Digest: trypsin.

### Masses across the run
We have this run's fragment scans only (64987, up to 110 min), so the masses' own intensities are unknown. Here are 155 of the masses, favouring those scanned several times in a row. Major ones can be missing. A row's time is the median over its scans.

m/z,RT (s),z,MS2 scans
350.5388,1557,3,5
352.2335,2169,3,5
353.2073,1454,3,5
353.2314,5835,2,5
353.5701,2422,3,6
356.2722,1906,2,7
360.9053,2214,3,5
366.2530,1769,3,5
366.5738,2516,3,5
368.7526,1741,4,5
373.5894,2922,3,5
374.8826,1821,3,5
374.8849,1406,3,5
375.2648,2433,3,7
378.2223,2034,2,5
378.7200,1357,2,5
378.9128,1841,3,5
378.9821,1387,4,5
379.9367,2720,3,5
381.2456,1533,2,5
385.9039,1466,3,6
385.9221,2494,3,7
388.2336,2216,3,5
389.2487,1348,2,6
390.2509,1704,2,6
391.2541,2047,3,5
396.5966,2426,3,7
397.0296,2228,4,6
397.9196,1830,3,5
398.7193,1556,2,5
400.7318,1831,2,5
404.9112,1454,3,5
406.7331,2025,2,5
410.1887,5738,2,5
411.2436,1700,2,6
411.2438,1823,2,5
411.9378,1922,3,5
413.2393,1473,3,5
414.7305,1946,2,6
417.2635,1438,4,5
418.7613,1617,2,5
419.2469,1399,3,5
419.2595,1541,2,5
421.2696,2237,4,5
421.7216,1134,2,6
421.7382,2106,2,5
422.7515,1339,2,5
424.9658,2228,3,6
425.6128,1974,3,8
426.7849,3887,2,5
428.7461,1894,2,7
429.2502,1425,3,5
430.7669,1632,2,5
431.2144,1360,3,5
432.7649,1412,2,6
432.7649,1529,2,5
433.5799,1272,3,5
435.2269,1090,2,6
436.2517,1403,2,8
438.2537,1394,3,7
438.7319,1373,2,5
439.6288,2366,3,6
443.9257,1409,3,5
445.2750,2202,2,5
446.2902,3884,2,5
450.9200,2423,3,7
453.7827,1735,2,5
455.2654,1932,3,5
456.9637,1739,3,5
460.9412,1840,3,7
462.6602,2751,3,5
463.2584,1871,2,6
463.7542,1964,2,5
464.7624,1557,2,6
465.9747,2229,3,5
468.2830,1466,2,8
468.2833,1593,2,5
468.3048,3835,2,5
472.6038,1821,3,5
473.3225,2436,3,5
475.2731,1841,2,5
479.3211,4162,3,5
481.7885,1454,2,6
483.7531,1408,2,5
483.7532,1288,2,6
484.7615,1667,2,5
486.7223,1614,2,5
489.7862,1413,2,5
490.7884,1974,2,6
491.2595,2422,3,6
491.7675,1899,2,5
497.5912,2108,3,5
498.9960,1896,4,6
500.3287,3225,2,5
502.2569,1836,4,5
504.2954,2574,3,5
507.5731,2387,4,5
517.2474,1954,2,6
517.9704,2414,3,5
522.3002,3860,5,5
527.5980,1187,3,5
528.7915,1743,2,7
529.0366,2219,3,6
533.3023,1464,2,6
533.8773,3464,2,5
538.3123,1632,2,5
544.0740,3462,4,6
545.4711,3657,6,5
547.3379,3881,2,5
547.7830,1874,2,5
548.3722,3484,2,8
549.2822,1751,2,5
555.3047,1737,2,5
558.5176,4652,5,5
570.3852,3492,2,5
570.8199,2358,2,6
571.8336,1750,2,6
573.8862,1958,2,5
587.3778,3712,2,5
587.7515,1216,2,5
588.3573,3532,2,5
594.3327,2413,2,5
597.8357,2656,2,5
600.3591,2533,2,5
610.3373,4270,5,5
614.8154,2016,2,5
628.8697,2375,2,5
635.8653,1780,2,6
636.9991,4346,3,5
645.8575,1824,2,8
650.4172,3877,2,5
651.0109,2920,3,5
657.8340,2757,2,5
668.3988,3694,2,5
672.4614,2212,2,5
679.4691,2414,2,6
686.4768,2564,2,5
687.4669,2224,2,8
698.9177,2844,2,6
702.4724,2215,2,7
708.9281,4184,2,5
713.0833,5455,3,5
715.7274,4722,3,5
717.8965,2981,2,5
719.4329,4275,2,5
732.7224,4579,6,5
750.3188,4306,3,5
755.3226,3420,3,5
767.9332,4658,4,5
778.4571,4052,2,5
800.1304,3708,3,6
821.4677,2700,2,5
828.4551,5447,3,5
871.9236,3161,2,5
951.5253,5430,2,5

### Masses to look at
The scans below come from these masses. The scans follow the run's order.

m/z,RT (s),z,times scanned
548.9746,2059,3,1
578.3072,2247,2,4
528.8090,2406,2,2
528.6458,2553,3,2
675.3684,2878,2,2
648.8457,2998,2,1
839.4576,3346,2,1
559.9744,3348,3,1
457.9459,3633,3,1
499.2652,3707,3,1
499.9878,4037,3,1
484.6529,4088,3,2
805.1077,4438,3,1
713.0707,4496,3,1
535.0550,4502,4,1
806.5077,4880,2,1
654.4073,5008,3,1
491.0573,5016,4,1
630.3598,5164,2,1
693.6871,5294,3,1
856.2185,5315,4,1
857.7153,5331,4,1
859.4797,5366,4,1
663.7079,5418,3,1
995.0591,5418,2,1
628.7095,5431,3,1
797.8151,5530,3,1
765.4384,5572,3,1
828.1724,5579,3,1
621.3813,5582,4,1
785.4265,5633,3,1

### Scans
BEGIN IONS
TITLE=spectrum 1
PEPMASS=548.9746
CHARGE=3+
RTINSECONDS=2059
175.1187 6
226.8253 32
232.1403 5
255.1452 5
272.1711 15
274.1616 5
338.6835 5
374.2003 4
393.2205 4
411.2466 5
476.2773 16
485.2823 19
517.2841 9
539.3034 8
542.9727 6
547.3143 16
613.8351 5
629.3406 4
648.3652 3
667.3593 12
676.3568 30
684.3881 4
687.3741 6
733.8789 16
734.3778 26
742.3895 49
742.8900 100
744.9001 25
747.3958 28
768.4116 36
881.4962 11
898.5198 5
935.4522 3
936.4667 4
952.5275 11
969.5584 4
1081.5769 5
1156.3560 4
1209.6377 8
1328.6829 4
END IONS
Rank 1: [TMTpro]-NGAEAITQQRPR (prob. 0.99)
Labelled peaks:
- y6-NH3, 768.4116
- b4, 676.3568
- b5, 747.3958
- y8++, 485.2823
- b3, 547.3143
- b2, 476.2773
- y2, 272.1711
- y5-NH3, 667.3593
- y7-NH3, 881.4962
- y8-NH3, 952.5275
- y4-NH3, 539.3034
- y11-NH3, 1209.6377
- parent-H2O+++, 542.9727
- b10++, 687.3741
- y1, 175.1187
- y7, 898.5198
- y2-NH3, 255.1452
- y3-NH3, 411.2466
- y9-NH3, 1081.5769
- y11++, 613.8351
- y5, 684.3881
- y6++, 393.2205
- y8, 969.5584
- a4, 648.3652

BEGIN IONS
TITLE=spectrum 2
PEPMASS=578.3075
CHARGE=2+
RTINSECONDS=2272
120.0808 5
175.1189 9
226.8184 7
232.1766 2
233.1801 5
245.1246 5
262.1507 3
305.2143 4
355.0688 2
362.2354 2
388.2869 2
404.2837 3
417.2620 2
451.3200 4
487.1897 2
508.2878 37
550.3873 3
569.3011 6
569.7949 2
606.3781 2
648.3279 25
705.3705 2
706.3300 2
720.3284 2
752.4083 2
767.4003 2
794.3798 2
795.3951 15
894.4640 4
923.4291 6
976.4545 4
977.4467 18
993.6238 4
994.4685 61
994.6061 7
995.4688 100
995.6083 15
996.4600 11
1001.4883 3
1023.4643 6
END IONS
Rank 1: [TMTpro]-GGNDFVSR (prob. 0.98)
Labelled peaks:
- y4, 508.2878
- b4, 648.3279
- b5, 795.3951
- y1, 175.1189
- parent-H2O++, 569.3011
- immonium F, 120.0808
- y2-NH3, 245.1246
- b6, 894.4640
- intact tag, 305.2143
- y2, 262.1507
- parent-NH3++, 569.7949
- b1, 362.2354
- y7, 794.3798
- a5, 767.4003
- y6-NH3, 720.3284

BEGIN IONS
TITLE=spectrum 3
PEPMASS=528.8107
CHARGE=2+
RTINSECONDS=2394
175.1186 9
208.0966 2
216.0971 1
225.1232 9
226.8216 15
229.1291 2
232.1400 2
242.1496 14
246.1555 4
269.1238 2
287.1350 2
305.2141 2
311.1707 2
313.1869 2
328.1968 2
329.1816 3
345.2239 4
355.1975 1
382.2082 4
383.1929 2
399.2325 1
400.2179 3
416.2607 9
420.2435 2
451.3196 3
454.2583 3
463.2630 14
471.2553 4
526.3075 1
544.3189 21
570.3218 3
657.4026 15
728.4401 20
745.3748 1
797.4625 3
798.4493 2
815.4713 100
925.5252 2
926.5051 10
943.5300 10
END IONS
Rank 1: IQSAIQAVAR (prob. 0.99)
Labelled peaks:
- y8, 815.4713
- y5, 544.3189
- y7, 728.4401
- y6, 657.4026
- b2, 242.1496
- y9-H2O++, 463.2630
- y9, 943.5300
- y9-NH3, 926.5051
- b2-NH3, 225.1232
- y4, 416.2607
- y1, 175.1186
- y2, 246.1555
- y3, 345.2239
- b4-H2O, 382.2082
- y8-H2O, 797.4625
- b4, 400.2179
- b3, 329.1816
- y2-NH3, 229.1291
- internal QSA-H2O, 269.1238
- internal AIQ, 313.1869
- b4-NH3, 383.1929
- b3-H2O, 311.1707
- internal QSA, 287.1350
- y9-H2O, 925.5252
- y8-NH3, 798.4493
- y3-NH3, 328.1968
- y4-NH3, 399.2325
- internal QS, 216.0971

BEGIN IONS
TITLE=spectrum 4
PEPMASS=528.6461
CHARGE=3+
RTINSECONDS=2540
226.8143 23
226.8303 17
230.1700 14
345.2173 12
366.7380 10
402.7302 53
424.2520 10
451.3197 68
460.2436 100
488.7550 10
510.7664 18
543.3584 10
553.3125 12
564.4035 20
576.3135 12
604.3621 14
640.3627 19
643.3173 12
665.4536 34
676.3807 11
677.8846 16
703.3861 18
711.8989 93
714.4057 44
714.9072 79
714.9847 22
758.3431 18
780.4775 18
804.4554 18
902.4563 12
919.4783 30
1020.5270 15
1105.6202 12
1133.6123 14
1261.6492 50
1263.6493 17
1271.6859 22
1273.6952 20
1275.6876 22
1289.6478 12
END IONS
Rank 1: [TMTpro]-RVEDDTIK[TMTpro] (prob. 0.99)
Labelled peaks:
- b5++, 460.2436
- y1, 451.3197
- b4++, 402.7302
- y3, 665.4536
- b5, 919.4783
- y2, 564.4035
- b6++, 510.7664
- b4, 804.4554
- y4, 780.4775
- b6, 1020.5270
- b7, 1133.6123
- b5-NH3, 902.4563
- a7, 1105.6202
- b3++, 345.2173
- b2-NH3, 543.3584

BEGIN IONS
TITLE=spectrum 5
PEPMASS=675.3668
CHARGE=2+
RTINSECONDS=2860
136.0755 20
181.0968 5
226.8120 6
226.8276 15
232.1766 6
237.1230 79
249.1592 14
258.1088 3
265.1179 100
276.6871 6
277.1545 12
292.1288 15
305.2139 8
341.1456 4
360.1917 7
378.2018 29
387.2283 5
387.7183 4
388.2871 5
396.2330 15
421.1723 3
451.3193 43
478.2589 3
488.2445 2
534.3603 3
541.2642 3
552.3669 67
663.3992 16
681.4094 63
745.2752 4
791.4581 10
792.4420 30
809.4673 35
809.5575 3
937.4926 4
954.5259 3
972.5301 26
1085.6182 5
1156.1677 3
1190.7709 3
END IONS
Rank 1: TYLYQETK[TMTpro] (prob. 0.99)
Labelled peaks:
- b2, 265.1179
- a2, 237.1230
- y2, 552.3669
- y3, 681.4094
- y1, 451.3193
- y4, 809.4673
- y4-NH3, 792.4420
- b3, 378.2018
- y5, 972.5301
- immonium Y, 136.0755
- y3-H2O, 663.3992
- y4-H2O++, 396.2330
- internal YQ, 292.1288
- internal YL-CO, 249.1592
- internal YL, 277.1545
- y4-H2O, 791.4581
- intact tag, 305.2139
- b3-H2O, 360.1917
- y6, 1085.6182
- internal YQE, 421.1723
- y5-H2O, 954.5259
- internal QE, 258.1088
- y5-NH3++, 478.2589
- b4, 541.2642
- y2-H2O, 534.3603

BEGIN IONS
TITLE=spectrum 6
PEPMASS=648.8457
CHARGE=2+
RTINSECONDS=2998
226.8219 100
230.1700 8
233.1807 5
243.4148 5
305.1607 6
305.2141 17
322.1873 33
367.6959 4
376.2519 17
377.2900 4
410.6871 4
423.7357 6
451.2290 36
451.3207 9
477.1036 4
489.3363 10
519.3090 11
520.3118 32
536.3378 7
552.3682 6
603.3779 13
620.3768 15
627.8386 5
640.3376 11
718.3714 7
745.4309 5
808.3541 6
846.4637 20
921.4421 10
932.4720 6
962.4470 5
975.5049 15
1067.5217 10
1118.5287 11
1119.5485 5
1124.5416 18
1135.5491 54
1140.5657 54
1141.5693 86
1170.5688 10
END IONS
Rank 1: [TMTpro]-ALNQDEFR (prob. 0.99)
Labelled peaks:
- y3, 451.2290
- y2, 322.1873
- b5, 846.4637
- b1, 376.2519
- intact tag, 305.2141
- b6, 975.5049
- b3, 603.3779
- parent-NH3++, 640.3376
- b2, 489.3363
- y7, 921.4421
- y2-NH3, 305.1607
- y6, 808.3541

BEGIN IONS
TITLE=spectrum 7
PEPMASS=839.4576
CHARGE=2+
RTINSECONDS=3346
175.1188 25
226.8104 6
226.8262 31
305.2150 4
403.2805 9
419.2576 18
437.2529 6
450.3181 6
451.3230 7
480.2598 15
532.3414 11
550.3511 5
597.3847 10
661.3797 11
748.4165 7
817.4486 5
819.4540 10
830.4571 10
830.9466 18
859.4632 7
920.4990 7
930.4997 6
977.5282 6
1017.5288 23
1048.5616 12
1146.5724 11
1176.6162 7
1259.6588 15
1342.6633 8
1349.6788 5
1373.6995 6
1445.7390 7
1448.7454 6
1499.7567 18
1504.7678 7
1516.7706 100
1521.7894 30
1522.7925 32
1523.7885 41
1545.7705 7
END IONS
Rank 1: [TMTpro]-NLESATGAQVLDR (prob. 0.99)
Labelled peaks:
- y1, 175.1188
- y10, 1017.5288
- b1, 419.2576
- parent-NH3++, 830.9466
- y12, 1259.6588
- b8, 1048.5616
- b3, 661.3797
- y11, 1146.5724
- b2, 532.3414
- b5, 819.4540
- parent-H2O++, 830.4571
- b4, 748.4165
- b6, 920.4990
- y8, 859.4632
- b9, 1176.6162
- y9, 930.4997
- b7, 977.5282
- intact tag, 305.2150

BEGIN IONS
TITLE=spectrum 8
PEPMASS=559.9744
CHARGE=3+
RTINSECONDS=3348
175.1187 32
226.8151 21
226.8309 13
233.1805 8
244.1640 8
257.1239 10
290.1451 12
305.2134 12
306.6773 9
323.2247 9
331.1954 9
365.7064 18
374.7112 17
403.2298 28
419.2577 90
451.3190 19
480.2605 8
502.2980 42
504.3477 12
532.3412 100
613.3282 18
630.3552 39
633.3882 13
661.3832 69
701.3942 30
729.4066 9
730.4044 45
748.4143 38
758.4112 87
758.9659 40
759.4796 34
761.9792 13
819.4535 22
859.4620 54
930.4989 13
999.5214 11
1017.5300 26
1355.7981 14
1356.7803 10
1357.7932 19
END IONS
Same neutral mass as scan 7, in a different charge state and at about the same time. The peaks in common include scan 7's b2, b3, b4, b5, y1, y8, y9 and y10.
Rank 1: [TMTpro]-NLESATGAQVLDR (prob. 0.99)
Labelled peaks:
- b2, 532.3412
- b1, 419.2577
- y7, 758.4112
- b3, 661.3832
- y8, 859.4620
- b4-H2O, 730.4044
- y4, 502.2980
- y5, 630.3552
- b4, 748.4143
- y1, 175.1187
- y6, 701.3942
- y3, 403.2298
- y10, 1017.5300
- b5, 819.4535
- y5-NH3, 613.3282
- y9, 930.4989
- a3, 633.3882
- intact tag, 305.2134
- a2, 504.3477
- y2, 290.1451
- y10-H2O, 999.5214
- internal GAQ, 257.1239
- y5-H2O++, 306.6773

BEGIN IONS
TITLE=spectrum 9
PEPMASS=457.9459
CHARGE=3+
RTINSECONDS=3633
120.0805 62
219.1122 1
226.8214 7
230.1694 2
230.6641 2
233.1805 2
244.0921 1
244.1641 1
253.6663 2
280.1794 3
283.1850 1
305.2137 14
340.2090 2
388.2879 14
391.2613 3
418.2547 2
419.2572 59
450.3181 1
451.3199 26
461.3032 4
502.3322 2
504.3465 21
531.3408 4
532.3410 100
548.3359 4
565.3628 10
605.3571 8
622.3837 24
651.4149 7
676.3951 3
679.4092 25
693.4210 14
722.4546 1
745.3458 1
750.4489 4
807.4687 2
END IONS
Rank 1: [TMTpro]-NLFAGNK[TMTpro] (prob. 0.99)
Labelled peaks:
- b2, 532.3410
- immonium F, 120.0805
- b1, 419.2572
- y1, 451.3199
- b3, 679.4092
- y3, 622.3837
- a2, 504.3465
- intact tag, 305.2137
- y4, 693.4210
- y2, 565.3628
- y3-NH3, 605.3571
- a3, 651.4149
- y2-NH3, 548.3359
- b4, 750.4489
- a1, 391.2613
- y4-NH3, 676.3951
- b5, 807.4687
- y2++, 283.1850
- a4, 722.4546
- internal FA, 219.1122

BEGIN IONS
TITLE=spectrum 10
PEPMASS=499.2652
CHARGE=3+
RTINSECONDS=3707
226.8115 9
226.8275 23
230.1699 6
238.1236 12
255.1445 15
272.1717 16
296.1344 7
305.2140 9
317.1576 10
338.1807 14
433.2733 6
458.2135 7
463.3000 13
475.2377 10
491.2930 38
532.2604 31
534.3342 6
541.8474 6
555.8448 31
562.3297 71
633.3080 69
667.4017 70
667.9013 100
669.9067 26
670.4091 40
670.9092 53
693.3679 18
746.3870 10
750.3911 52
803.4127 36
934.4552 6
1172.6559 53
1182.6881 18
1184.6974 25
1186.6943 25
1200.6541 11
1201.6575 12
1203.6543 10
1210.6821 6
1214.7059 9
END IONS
Rank 1: [TMTpro]-WAMGITGHYR (prob. 0.99)
Labelled peaks:
- b2, 562.3297
- y5, 633.3080
- b4, 750.3911
- b1, 491.2930
- y7, 803.4127
- y4, 532.2604
- b3, 693.3679
- y2, 338.1807
- a1, 463.3000
- y3++, 238.1236
- y5++, 317.1576
- y6, 746.3870
- y3, 475.2377
- intact tag, 305.2140
- internal TGH, 296.1344
- y3-NH3, 458.2135
- y8, 934.4552
- a2, 534.3342

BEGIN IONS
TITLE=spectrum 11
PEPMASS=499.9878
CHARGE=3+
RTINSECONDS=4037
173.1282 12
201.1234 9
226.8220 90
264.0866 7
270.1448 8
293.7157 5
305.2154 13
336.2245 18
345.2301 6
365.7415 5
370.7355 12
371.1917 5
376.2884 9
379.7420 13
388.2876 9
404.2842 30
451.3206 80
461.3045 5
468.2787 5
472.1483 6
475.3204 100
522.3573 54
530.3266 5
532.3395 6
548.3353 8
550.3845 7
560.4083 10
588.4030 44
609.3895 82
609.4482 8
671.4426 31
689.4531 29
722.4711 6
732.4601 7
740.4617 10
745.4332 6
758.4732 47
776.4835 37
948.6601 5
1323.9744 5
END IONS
Rank 1: [TMTpro]-VALTSLSAK[TMTpro] (prob. 0.99)
Labelled peaks:
- b2, 475.3204
- y3, 609.3895
- y1, 451.3206
- y2, 522.3573
- b5-H2O, 758.4732
- b3, 588.4030
- b5, 776.4835
- b4-H2O, 671.4426
- b1, 404.2842
- b4, 689.4531
- intact tag, 305.2154
- internal SL-CO, 173.1282
- a3, 560.4083
- a1, 376.2884
- internal SL, 201.1234
- y4, 722.4711

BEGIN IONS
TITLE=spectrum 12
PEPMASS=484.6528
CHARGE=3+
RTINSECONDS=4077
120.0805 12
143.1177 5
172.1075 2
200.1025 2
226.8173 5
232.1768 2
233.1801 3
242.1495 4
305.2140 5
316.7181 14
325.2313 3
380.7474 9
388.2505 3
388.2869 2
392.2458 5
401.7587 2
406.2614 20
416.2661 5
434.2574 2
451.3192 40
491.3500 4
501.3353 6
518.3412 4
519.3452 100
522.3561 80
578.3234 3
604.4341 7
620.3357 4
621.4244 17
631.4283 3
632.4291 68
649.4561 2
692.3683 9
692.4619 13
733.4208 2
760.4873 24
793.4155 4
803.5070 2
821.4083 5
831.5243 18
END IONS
Rank 1: [TMTpro]-TLIQAVAK[TMTpro] (prob. 0.99)
Labelled peaks:
- b2, 519.3452
- y2, 522.3561
- b3, 632.4291
- y1, 451.3192
- b4, 760.4873
- b1, 406.2614
- b5, 831.5243
- y3, 621.4244
- y4, 692.4619
- a3, 604.4341
- b2-H2O, 501.3353
- intact tag, 305.2140
- a2, 491.3500
- internal IQ, 242.1495
- internal QA-CO, 172.1075
- internal QA, 200.1025

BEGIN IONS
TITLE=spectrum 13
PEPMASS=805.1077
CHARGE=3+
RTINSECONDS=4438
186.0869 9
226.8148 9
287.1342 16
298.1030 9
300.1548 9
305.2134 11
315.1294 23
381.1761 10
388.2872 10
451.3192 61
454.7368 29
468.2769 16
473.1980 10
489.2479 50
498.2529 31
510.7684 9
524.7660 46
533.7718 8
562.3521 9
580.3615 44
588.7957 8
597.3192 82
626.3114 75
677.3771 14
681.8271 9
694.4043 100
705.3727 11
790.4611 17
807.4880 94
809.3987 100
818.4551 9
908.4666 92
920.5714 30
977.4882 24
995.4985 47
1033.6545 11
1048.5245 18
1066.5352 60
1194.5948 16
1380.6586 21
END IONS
Rank 1: [TMTpro]-YEPDVSAQGELILNEK[TMTpro] (prob. 0.99)
Labelled peaks:
- b4, 809.3987
- y3, 694.4043
- y4, 807.4880
- b5, 908.4666
- b2, 597.3192
- y1, 451.3192
- b7, 1066.5352
- b6, 995.4985
- y2, 580.3615
- y5, 920.5714
- b6-H2O, 977.4882
- internal QGE, 315.1294
- b10, 1380.6586
- b7-H2O, 1048.5245
- y4-NH3, 790.4611
- b1, 468.2769
- internal SAQ, 287.1342
- b8, 1194.5948
- y3-NH3, 677.3771
- y6, 1033.6545
- intact tag, 305.2134
- y2-H2O, 562.3521
- internal QG, 186.0869
- internal GEL, 300.1548

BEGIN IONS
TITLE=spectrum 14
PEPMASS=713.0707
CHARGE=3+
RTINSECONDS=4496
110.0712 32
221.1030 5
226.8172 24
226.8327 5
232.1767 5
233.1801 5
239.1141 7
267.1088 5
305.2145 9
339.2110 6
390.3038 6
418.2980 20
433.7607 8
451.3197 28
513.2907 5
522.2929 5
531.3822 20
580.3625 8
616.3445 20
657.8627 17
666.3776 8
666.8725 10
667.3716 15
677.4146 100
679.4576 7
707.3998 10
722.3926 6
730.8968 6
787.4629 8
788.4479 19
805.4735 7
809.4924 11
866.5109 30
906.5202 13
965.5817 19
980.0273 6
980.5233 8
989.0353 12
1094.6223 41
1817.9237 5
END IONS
Rank 1: [TMTpro]-LIFMGVEHTQPEK[TMTpro] (prob. 0.99)
Labelled peaks:
- y3, 677.4146
- b7, 1094.6223
- immonium H, 110.0712
- b5, 866.5109
- y1, 451.3197
- b1, 418.2980
- b8++, 616.3445
- b2, 531.3822
- b6, 965.5817
- y4-NH3, 788.4479
- b9-H2O++, 657.8627
- b9++ isotope, 667.3716
- y5, 906.5202
- b4, 809.4924
- parent-NH3+++, 707.3998
- b9++, 666.8725
- intact tag, 305.2145
- y2, 580.3625
- y4-H2O, 787.4629
- y4, 805.4735
- internal HT, 239.1141
- a1, 390.3038
- b10++, 730.8968
- y3++, 339.2110
- internal HT-H2O, 221.1030
- internal EH, 267.1088
- y6++, 522.2929
- y6-H2O++, 513.2907

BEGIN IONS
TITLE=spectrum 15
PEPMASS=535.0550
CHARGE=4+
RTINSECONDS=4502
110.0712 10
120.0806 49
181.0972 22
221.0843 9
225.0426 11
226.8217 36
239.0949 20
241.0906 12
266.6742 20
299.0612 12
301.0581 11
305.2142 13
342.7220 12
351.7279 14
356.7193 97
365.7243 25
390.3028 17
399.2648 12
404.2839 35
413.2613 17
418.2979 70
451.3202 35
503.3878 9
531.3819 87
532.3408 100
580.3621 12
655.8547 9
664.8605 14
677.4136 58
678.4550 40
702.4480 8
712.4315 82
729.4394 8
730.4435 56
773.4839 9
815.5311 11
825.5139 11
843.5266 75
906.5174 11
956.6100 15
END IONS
The same neutral mass as scan 14, at another charge and at about the same time. Recurring here: that scan's b1, b2, y1, y2, y3 and y5.
Rank 1: [TMTpro]-LIFMGVEHTQPEK[TMTpro] (prob. 0.99)
Labelled peaks:
- b2, 531.3819
- b1, 418.2979
- y3, 677.4136
- immonium F, 120.0806
- b3, 678.4550
- y1, 451.3202
- a1, 390.3028
- y9++, 664.8605
- intact tag, 305.2142
- y2, 580.3621
- y5, 906.5174
- immonium H, 110.0712
- y9-H2O++, 655.8547
- a2, 503.3878

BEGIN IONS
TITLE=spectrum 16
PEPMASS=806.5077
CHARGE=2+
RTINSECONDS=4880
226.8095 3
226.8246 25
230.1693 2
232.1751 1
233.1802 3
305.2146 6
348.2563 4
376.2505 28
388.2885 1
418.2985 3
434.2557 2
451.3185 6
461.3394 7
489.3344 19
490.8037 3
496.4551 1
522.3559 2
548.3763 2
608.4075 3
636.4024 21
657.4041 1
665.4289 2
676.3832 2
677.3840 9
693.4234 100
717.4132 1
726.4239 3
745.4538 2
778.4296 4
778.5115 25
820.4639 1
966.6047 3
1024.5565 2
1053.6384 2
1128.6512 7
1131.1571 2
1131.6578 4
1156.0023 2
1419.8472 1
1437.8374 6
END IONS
Rank 1: no peptide assigned

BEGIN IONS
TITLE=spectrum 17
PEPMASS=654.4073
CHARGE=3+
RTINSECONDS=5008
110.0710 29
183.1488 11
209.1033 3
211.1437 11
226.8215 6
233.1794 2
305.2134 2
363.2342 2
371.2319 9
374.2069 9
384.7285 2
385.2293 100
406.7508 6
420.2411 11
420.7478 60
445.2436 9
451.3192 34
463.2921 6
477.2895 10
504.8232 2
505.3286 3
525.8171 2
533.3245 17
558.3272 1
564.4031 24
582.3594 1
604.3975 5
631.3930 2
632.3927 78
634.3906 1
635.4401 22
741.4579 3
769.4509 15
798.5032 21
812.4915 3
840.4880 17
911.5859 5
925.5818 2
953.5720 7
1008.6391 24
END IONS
Rank 1: [TMTpro]-DLVHAIPLYAIK[TMTpro] (prob. 0.99)
Labelled peaks:
- b4++, 385.2293
- b3, 632.3927
- b5++, 420.7478
- y1, 451.3192
- immonium H, 110.0710
- y6, 1008.6391
- y2, 564.4031
- y3, 635.4401
- y4, 798.5032
- b5, 840.4880
- b2, 533.3245
- b4, 769.4509
- b1, 420.2411
- internal IP-CO, 183.1488
- internal IP, 211.1437
- b6++, 477.2895
- internal PLYA, 445.2436
- internal PLY, 374.2069
- b6, 953.5720
- y5, 911.5859
- a3, 604.3975
- a5, 812.4915
- internal HA, 209.1033
- a2, 505.3286
- a4, 741.4579
- y6++, 504.8232
- intact tag, 305.2134
- a6, 925.5818
- b7++, 525.8171
- b8++, 582.3594
- internal PLYAI, 558.3272

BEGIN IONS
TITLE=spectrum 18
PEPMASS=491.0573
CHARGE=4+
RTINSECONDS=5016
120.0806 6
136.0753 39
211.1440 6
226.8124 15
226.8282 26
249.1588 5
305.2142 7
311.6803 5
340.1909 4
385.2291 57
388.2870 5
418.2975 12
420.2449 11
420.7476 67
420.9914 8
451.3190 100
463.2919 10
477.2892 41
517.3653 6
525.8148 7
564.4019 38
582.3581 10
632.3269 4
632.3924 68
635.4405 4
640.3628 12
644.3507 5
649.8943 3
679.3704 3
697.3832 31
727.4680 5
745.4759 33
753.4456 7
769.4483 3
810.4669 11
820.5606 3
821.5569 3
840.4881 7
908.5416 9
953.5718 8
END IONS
The same neutral mass as scan 17, in a different charge state and at about the same time. Shared peaks include scan 17's b5++, b6, b6++, b7++, b8++, y1, y2 and y3.
Rank 1: [TMTpro]-DLVHAIPLYAIK[TMTpro] (prob. 0.99)
Labelled peaks:
- y1, 451.3190
- b3, 632.3924
- b5++, 420.7476
- b4++, 385.2291
- b6++, 477.2892
- immonium Y, 136.0753
- y2, 564.4019
- b1, 420.2449
- b8++, 582.3581
- b6, 953.5718
- b7++, 525.8148
- intact tag, 305.2142
- b5, 840.4881
- internal IP, 211.1440
- y3, 635.4405
- b4, 769.4483

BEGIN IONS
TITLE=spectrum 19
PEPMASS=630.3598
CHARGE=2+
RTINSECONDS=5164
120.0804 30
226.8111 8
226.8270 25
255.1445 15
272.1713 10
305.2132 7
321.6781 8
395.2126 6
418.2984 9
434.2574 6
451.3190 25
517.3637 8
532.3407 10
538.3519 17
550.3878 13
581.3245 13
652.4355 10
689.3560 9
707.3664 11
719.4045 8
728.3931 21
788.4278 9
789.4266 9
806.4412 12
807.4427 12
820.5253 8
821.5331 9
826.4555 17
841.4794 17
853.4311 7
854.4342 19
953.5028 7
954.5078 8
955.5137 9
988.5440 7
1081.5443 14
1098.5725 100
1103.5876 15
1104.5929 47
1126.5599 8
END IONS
Rank 1: [TMTpro]-EFFLFPR (prob. 0.98)
Labelled peaks:
- immonium F, 120.0804
- b3, 728.3931
- b4, 841.4794
- y6, 826.4555
- y2-NH3, 255.1445
- b2, 581.3245
- y2, 272.1713
- intact tag, 305.2132
- b5, 988.5440
- b1, 434.2574

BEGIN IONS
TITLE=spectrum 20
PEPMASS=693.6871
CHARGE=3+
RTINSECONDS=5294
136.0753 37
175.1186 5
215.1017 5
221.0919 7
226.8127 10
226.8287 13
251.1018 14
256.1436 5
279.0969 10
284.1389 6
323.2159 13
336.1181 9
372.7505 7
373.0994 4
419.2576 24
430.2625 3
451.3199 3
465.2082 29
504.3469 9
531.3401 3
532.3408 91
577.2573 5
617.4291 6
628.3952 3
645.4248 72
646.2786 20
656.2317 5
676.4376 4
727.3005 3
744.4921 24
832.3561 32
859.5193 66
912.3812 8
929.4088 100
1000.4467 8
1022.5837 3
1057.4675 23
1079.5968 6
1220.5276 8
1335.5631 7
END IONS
Rank 1: no reliable match

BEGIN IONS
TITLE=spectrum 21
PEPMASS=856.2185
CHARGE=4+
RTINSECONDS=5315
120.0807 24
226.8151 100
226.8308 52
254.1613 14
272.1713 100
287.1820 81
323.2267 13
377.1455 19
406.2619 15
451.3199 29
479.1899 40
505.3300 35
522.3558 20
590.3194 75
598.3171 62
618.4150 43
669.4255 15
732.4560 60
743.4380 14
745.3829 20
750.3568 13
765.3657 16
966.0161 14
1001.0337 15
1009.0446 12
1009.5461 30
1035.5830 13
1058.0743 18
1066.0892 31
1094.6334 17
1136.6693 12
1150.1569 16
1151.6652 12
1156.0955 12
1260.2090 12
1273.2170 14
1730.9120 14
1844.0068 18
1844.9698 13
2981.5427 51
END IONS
Rank 1: [TMTpro]-TVINFDNAIIAAGSRPIQLP[Oxidation]FIPHEDPR (prob. 0.30)
Labelled peaks:
- y2, 272.1713
- b4, 732.4560
- b3, 618.4150
- internal PHED, 479.1899
- b2, 505.3300
- immonium F, 120.0807
- internal NFD, 377.1455
- b19++, 1150.1569
- b1, 406.2619
- y2-H2O, 254.1613
- y6, 750.3568

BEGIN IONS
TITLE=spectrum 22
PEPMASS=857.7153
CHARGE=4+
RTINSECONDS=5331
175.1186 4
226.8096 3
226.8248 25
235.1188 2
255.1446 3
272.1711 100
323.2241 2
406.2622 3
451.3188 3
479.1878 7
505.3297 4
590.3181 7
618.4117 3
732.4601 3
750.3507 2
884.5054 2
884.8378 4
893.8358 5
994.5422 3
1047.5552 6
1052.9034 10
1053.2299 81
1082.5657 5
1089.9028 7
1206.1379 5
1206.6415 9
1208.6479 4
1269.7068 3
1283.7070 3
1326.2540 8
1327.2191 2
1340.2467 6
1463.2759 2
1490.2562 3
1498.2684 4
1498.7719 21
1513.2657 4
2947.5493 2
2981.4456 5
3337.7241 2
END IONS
Rank 1: [TMTpro]-TVINFDNAIIAAGSRPIQLPFIPHEDPR, carrying a sodium ion in place of a proton (+21.982 Da) at an undetermined site (prob. 0.40)
Labelled peaks:
- y2, 272.1711
- b26+++, 1052.9034
- internal PHED, 479.1878
- y1, 175.1186
- b2, 505.3297
- y2-NH3, 255.1446
- b4, 732.4601
- b1, 406.2622
- b3, 618.4117
- y6, 750.3507

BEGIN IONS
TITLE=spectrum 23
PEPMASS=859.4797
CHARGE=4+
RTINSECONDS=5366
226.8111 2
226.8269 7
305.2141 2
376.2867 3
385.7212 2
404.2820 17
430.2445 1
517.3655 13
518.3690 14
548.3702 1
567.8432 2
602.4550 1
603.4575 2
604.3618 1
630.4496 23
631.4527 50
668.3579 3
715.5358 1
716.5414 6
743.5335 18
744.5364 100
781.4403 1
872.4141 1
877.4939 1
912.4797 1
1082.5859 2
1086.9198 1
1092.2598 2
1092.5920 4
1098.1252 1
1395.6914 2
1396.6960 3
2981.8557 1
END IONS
Rank 1: [TMTpro]-FTDIMNTLGLDLK[TMTpro]DDSLRETPK[TMTpro] (prob. 0.90)
Labelled peaks:
- b3, 668.3579
- intact tag, 305.2141
- y7++, 567.8432
- y14++, 1098.1252
- b4, 781.4403
- y2, 548.3702
- b5, 912.4797

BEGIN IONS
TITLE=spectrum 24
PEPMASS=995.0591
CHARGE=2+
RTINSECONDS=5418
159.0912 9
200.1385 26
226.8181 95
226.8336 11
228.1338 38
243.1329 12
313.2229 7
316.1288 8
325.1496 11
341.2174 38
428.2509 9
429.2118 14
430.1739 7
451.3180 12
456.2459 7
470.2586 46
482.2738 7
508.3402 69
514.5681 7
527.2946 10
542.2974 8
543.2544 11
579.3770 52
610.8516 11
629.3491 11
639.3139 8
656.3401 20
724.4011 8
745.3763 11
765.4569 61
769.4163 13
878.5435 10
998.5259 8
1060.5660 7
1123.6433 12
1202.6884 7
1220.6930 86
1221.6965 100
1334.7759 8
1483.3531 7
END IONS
Rank 1: NLIEWLPGSTIWAGK[TMTpro] (prob. 0.99)
Labelled peaks:
- y9 isotope, 1221.6965
- y9, 1220.6930
- y2, 508.3402
- y4, 765.4569
- y3, 579.3770
- b4, 470.2586
- b2, 228.1338
- b3, 341.2174
- a2, 200.1385
- b5, 656.3401
- internal IEW, 429.2118
- b6, 769.4163
- y1, 451.3180
- y8, 1123.6433
- internal IE, 243.1329
- y9++, 610.8516
- y5, 878.5435
- immonium W, 159.0912
- internal LIEW, 542.2974
- b5-NH3, 639.3139
- internal EW, 316.1288
- y9-H2O, 1202.6884
- internal PGSTI, 456.2459
- a3, 313.2229

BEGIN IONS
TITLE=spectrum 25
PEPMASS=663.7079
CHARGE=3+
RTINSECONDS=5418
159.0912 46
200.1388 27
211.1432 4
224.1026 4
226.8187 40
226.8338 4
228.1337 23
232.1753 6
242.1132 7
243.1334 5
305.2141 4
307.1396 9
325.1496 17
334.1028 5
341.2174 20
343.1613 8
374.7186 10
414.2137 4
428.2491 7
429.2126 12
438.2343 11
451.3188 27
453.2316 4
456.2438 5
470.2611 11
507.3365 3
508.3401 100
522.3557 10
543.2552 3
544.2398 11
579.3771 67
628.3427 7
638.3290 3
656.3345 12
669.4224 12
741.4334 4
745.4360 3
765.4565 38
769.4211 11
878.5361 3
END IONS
The same neutral mass as scan 24, in a different charge state and at about the same time. Shared peaks include scan 24's b4, b5, b6, y1, y2, y3, y4 and y5.
Rank 1: NLIEWLPGSTIWAGK[TMTpro] (prob. 0.99)
Labelled peaks:
- y2, 508.3401
- y3, 579.3771
- immonium W, 159.0912
- y4, 765.4565
- y1, 451.3188
- a2, 200.1388
- b2, 228.1337
- b3, 341.2174
- b5, 656.3345
- internal IEW, 429.2126
- b4, 470.2611
- b6, 769.4211
- y4-NH3++, 374.7186
- internal PGST, 343.1613
- a5, 628.3427
- internal PGS, 242.1132
- internal PGSTI, 456.2438
- internal IE, 243.1334
- intact tag, 305.2141
- internal PGS-H2O, 224.1026
- internal LP, 211.1432
- b4-NH3, 453.2316
- b5-H2O, 638.3290
- y5, 878.5361

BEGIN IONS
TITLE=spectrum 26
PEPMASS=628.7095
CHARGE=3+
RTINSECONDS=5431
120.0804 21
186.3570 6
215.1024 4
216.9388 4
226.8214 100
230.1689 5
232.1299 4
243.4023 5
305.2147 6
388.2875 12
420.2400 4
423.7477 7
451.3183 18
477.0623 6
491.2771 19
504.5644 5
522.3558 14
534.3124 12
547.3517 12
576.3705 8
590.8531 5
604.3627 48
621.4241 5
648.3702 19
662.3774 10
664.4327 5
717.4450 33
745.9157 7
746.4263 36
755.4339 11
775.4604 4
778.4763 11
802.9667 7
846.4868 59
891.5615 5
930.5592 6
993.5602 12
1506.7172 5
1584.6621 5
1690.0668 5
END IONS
Rank 1: [TMTpro]-DAILEFLNK[TMTpro]NV (prob. 0.99)
Labelled peaks:
- b5, 846.4868
- b3, 604.3627
- b4, 717.4450
- immonium F, 120.0804
- b2, 491.2771
- b6, 993.5602
- internal NK[TMTpro], 547.3517
- y4, 778.4763
- a3, 576.3705
- intact tag, 305.2147
- y5, 891.5615
- y3, 664.4327
- y2-NH3, 215.1024
- y2, 232.1299
- b1, 420.2400

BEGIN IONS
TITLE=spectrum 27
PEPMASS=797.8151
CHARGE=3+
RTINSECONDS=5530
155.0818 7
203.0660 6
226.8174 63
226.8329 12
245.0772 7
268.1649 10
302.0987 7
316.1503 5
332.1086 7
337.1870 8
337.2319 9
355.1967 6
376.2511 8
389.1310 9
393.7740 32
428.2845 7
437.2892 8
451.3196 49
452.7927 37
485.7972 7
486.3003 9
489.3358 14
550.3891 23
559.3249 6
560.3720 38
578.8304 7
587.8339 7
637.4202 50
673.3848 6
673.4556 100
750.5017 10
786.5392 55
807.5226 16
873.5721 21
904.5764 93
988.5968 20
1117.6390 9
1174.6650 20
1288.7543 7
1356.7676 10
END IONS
Rank 1: [TMTpro]-ALALLSDEGLSLPGISVK[TMTpro] (prob. 0.99)
Labelled peaks:
- b4, 673.4556
- y6, 904.5764
- b5, 786.5392
- y3, 637.4202
- y1, 451.3196
- b3, 560.3720
- y6++, 452.7927
- y2, 550.3891
- b6, 873.5721
- b7, 988.5968
- b9, 1174.6650
- y5, 807.5226
- b2, 489.3358
- b11-H2O, 1356.7676
- y4, 750.5017
- internal LPG, 268.1649
- internal SDEG, 389.1310
- b8, 1117.6390
- b1, 376.2511
- internal DEG, 302.0987
- internal SDE, 332.1086
- internal PG, 155.0818
- internal DE, 245.0772
- internal SD, 203.0660
- internal SLPG, 355.1967
- internal LSD, 316.1503

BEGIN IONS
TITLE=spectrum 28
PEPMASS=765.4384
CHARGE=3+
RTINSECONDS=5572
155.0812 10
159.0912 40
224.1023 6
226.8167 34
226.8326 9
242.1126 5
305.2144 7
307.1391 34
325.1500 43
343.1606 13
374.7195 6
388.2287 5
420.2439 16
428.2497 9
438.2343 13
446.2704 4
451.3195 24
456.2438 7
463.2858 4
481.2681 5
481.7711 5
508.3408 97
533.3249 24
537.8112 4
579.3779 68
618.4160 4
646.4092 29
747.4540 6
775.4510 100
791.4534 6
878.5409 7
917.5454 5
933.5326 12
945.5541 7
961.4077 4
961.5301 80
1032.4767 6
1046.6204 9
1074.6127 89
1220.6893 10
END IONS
Against scan 24, the neutral mass is about 305.19 Da heavier. Recurring here: that scan's y1, y2, y3, y5 and y9. Shifted by that mass: scan 24's b2 to 533.3249, b3 to 646.4092, b4 to 775.4510, b5 to 961.5301, b6 to 1074.6127.
Rank 1: [TMTpro]-N[Deamidated]LIEWLPGSTIWAGK[TMTpro] (prob. 0.99)
Labelled peaks:
- b4, 775.4510
- y2, 508.3408
- b6, 1074.6127
- b5, 961.5301
- y3, 579.3779
- immonium W, 159.0912
- b3, 646.4092
- y1, 451.3195
- b2, 533.3249
- b1, 420.2439
- internal PGST, 343.1606
- a5, 933.5326
- y9, 1220.6893
- internal PG, 155.0812
- a6, 1046.6204
- y5, 878.5409
- intact tag, 305.2144
- internal PGSTI, 456.2438
- y4-NH3++, 374.7195
- internal PGS-H2O, 224.1023
- a4, 747.4540
- internal PGS, 242.1126
- a3, 618.4160

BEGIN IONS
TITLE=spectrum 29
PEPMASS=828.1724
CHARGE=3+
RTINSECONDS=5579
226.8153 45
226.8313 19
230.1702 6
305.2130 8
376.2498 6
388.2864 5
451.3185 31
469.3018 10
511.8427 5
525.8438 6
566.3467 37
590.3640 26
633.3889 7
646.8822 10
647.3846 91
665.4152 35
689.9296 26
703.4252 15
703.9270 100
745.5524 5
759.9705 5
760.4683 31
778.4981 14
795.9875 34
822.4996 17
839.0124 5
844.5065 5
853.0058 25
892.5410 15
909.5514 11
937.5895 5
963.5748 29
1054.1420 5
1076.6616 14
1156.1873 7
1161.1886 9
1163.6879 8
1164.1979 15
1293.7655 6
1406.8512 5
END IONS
Rank 1: [TMTpro]-AK[TMTpro]EIENIIANLVDK[TMTpro] (prob. 0.99)
Labelled peaks:
- b7++, 703.9270
- b6++, 647.3846
- y2, 566.3467
- y3, 665.4152
- b9++, 795.9875
- b8++, 760.4683
- y1, 451.3185
- y6, 963.5748
- b5++, 590.3640
- b10++, 853.0058
- parent-NH3+++, 822.4996
- y5, 892.5410
- y7, 1076.6616
- y4, 778.4981
- b11++, 909.5514
- b3++, 469.3018
- intact tag, 305.2130
- b6, 1293.7655
- b1, 376.2498
- b4++, 525.8438
- y13++, 1054.1420
- b7, 1406.8512
- b3, 937.5895

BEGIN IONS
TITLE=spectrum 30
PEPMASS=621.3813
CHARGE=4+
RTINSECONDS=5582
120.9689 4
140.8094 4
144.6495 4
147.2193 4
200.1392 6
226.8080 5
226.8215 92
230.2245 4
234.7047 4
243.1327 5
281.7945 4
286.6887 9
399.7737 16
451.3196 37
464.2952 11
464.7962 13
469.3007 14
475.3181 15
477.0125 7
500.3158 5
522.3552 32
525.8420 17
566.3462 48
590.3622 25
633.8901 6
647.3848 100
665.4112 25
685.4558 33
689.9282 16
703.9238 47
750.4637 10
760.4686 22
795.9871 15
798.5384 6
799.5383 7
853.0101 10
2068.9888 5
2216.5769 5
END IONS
Same neutral mass as scan 29, at another charge and at about the same time. The peaks in common include that scan's b6++, b7++, b8++, b9++, b10++, y1, y2 and y3.
Rank 1: [TMTpro]-AK[TMTpro]EIENIIANLVDK[TMTpro] (prob. 0.99)
Labelled peaks:
- b6++, 647.3848
- y2, 566.3462
- b7++, 703.9238
- y1, 451.3196
- b5++, 590.3622
- y3, 665.4112
- b8++, 760.4686
- b4++, 525.8420
- b9++, 795.9871
- b3++, 469.3007
- b10++, 853.0101
- internal EI, 243.1327

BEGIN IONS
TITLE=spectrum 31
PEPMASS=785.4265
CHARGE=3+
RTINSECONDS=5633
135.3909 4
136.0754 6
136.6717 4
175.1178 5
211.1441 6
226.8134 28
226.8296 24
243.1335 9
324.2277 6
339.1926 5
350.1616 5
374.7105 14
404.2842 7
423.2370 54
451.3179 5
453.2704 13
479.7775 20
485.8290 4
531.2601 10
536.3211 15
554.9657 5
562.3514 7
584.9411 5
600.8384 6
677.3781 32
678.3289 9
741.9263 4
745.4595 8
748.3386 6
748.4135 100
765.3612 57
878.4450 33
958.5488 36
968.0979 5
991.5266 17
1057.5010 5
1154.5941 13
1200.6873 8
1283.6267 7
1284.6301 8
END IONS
Rank 1: [TMTpro]-VSADAPLLEYLISFNQNR (prob. 0.99)
Labelled peaks:
- b5, 748.4135
- y6, 765.3612
- b7, 958.5488
- y7, 878.4450
- b4, 677.3781
- y8, 991.5266
- internal PLLE, 453.2704
- y9, 1154.5941
- y4, 531.2601
- y5, 678.3289
- internal LE, 243.1335
- b9, 1200.6873
- y10 isotope, 1284.6301
- b1, 404.2842
- y10, 1283.6267
- b3, 562.3514
- internal PL, 211.1441
- internal PLL, 324.2277
- y6-NH3, 748.3386
- immonium Y, 136.0754
- y1, 175.1178

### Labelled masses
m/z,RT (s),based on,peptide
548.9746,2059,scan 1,[TMTpro]-NGAEAITQQRPR
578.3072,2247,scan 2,[TMTpro]-GGNDFVSR
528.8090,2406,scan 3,IQSAIQAVAR
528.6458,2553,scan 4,[TMTpro]-RVEDDTIK[TMTpro]
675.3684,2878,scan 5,TYLYQETK[TMTpro]
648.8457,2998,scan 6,[TMTpro]-ALNQDEFR
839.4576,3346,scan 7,[TMTpro]-NLESATGAQVLDR
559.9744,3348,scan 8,[TMTpro]-NLESATGAQVLDR
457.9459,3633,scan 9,[TMTpro]-NLFAGNK[TMTpro]
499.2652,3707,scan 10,[TMTpro]-WAMGITGHYR
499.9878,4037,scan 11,[TMTpro]-VALTSLSAK[TMTpro]
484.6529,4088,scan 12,[TMTpro]-TLIQAVAK[TMTpro]
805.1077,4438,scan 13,[TMTpro]-YEPDVSAQGELILNEK[TMTpro]
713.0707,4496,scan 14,[TMTpro]-LIFMGVEHTQPEK[TMTpro]
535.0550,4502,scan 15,[TMTpro]-LIFMGVEHTQPEK[TMTpro]
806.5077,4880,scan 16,unlabelled
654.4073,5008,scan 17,[TMTpro]-DLVHAIPLYAIK[TMTpro]
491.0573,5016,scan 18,[TMTpro]-DLVHAIPLYAIK[TMTpro]
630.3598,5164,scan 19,[TMTpro]-EFFLFPR
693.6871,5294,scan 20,unlabelled
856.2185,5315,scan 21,[TMTpro]-TVINFDNAIIAAGSRPIQLP[Oxidation]FIPHEDPR (only a guess)
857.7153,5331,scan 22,"[TMTpro]-TVINFDNAIIAAGSRPIQLPFIPHEDPR, carrying a sodium ion in place of a proton (+21.982 Da) at an undetermined site (only a guess)"
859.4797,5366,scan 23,[TMTpro]-FTDIMNTLGLDLK[TMTpro]DDSLRETPK[TMTpro]
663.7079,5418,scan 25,NLIEWLPGSTIWAGK[TMTpro]
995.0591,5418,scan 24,NLIEWLPGSTIWAGK[TMTpro]
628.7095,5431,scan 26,[TMTpro]-DAILEFLNK[TMTpro]NV
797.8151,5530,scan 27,[TMTpro]-ALALLSDEGLSLPGISVK[TMTpro]
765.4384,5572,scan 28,[TMTpro]-N[Deamidated]LIEWLPGSTIWAGK[TMTpro]
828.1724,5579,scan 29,[TMTpro]-AK[TMTpro]EIENIIANLVDK[TMTpro]
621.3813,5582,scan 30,[TMTpro]-AK[TMTpro]EIENIIANLVDK[TMTpro]
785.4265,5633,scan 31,[TMTpro]-VSADAPLLEYLISFNQNR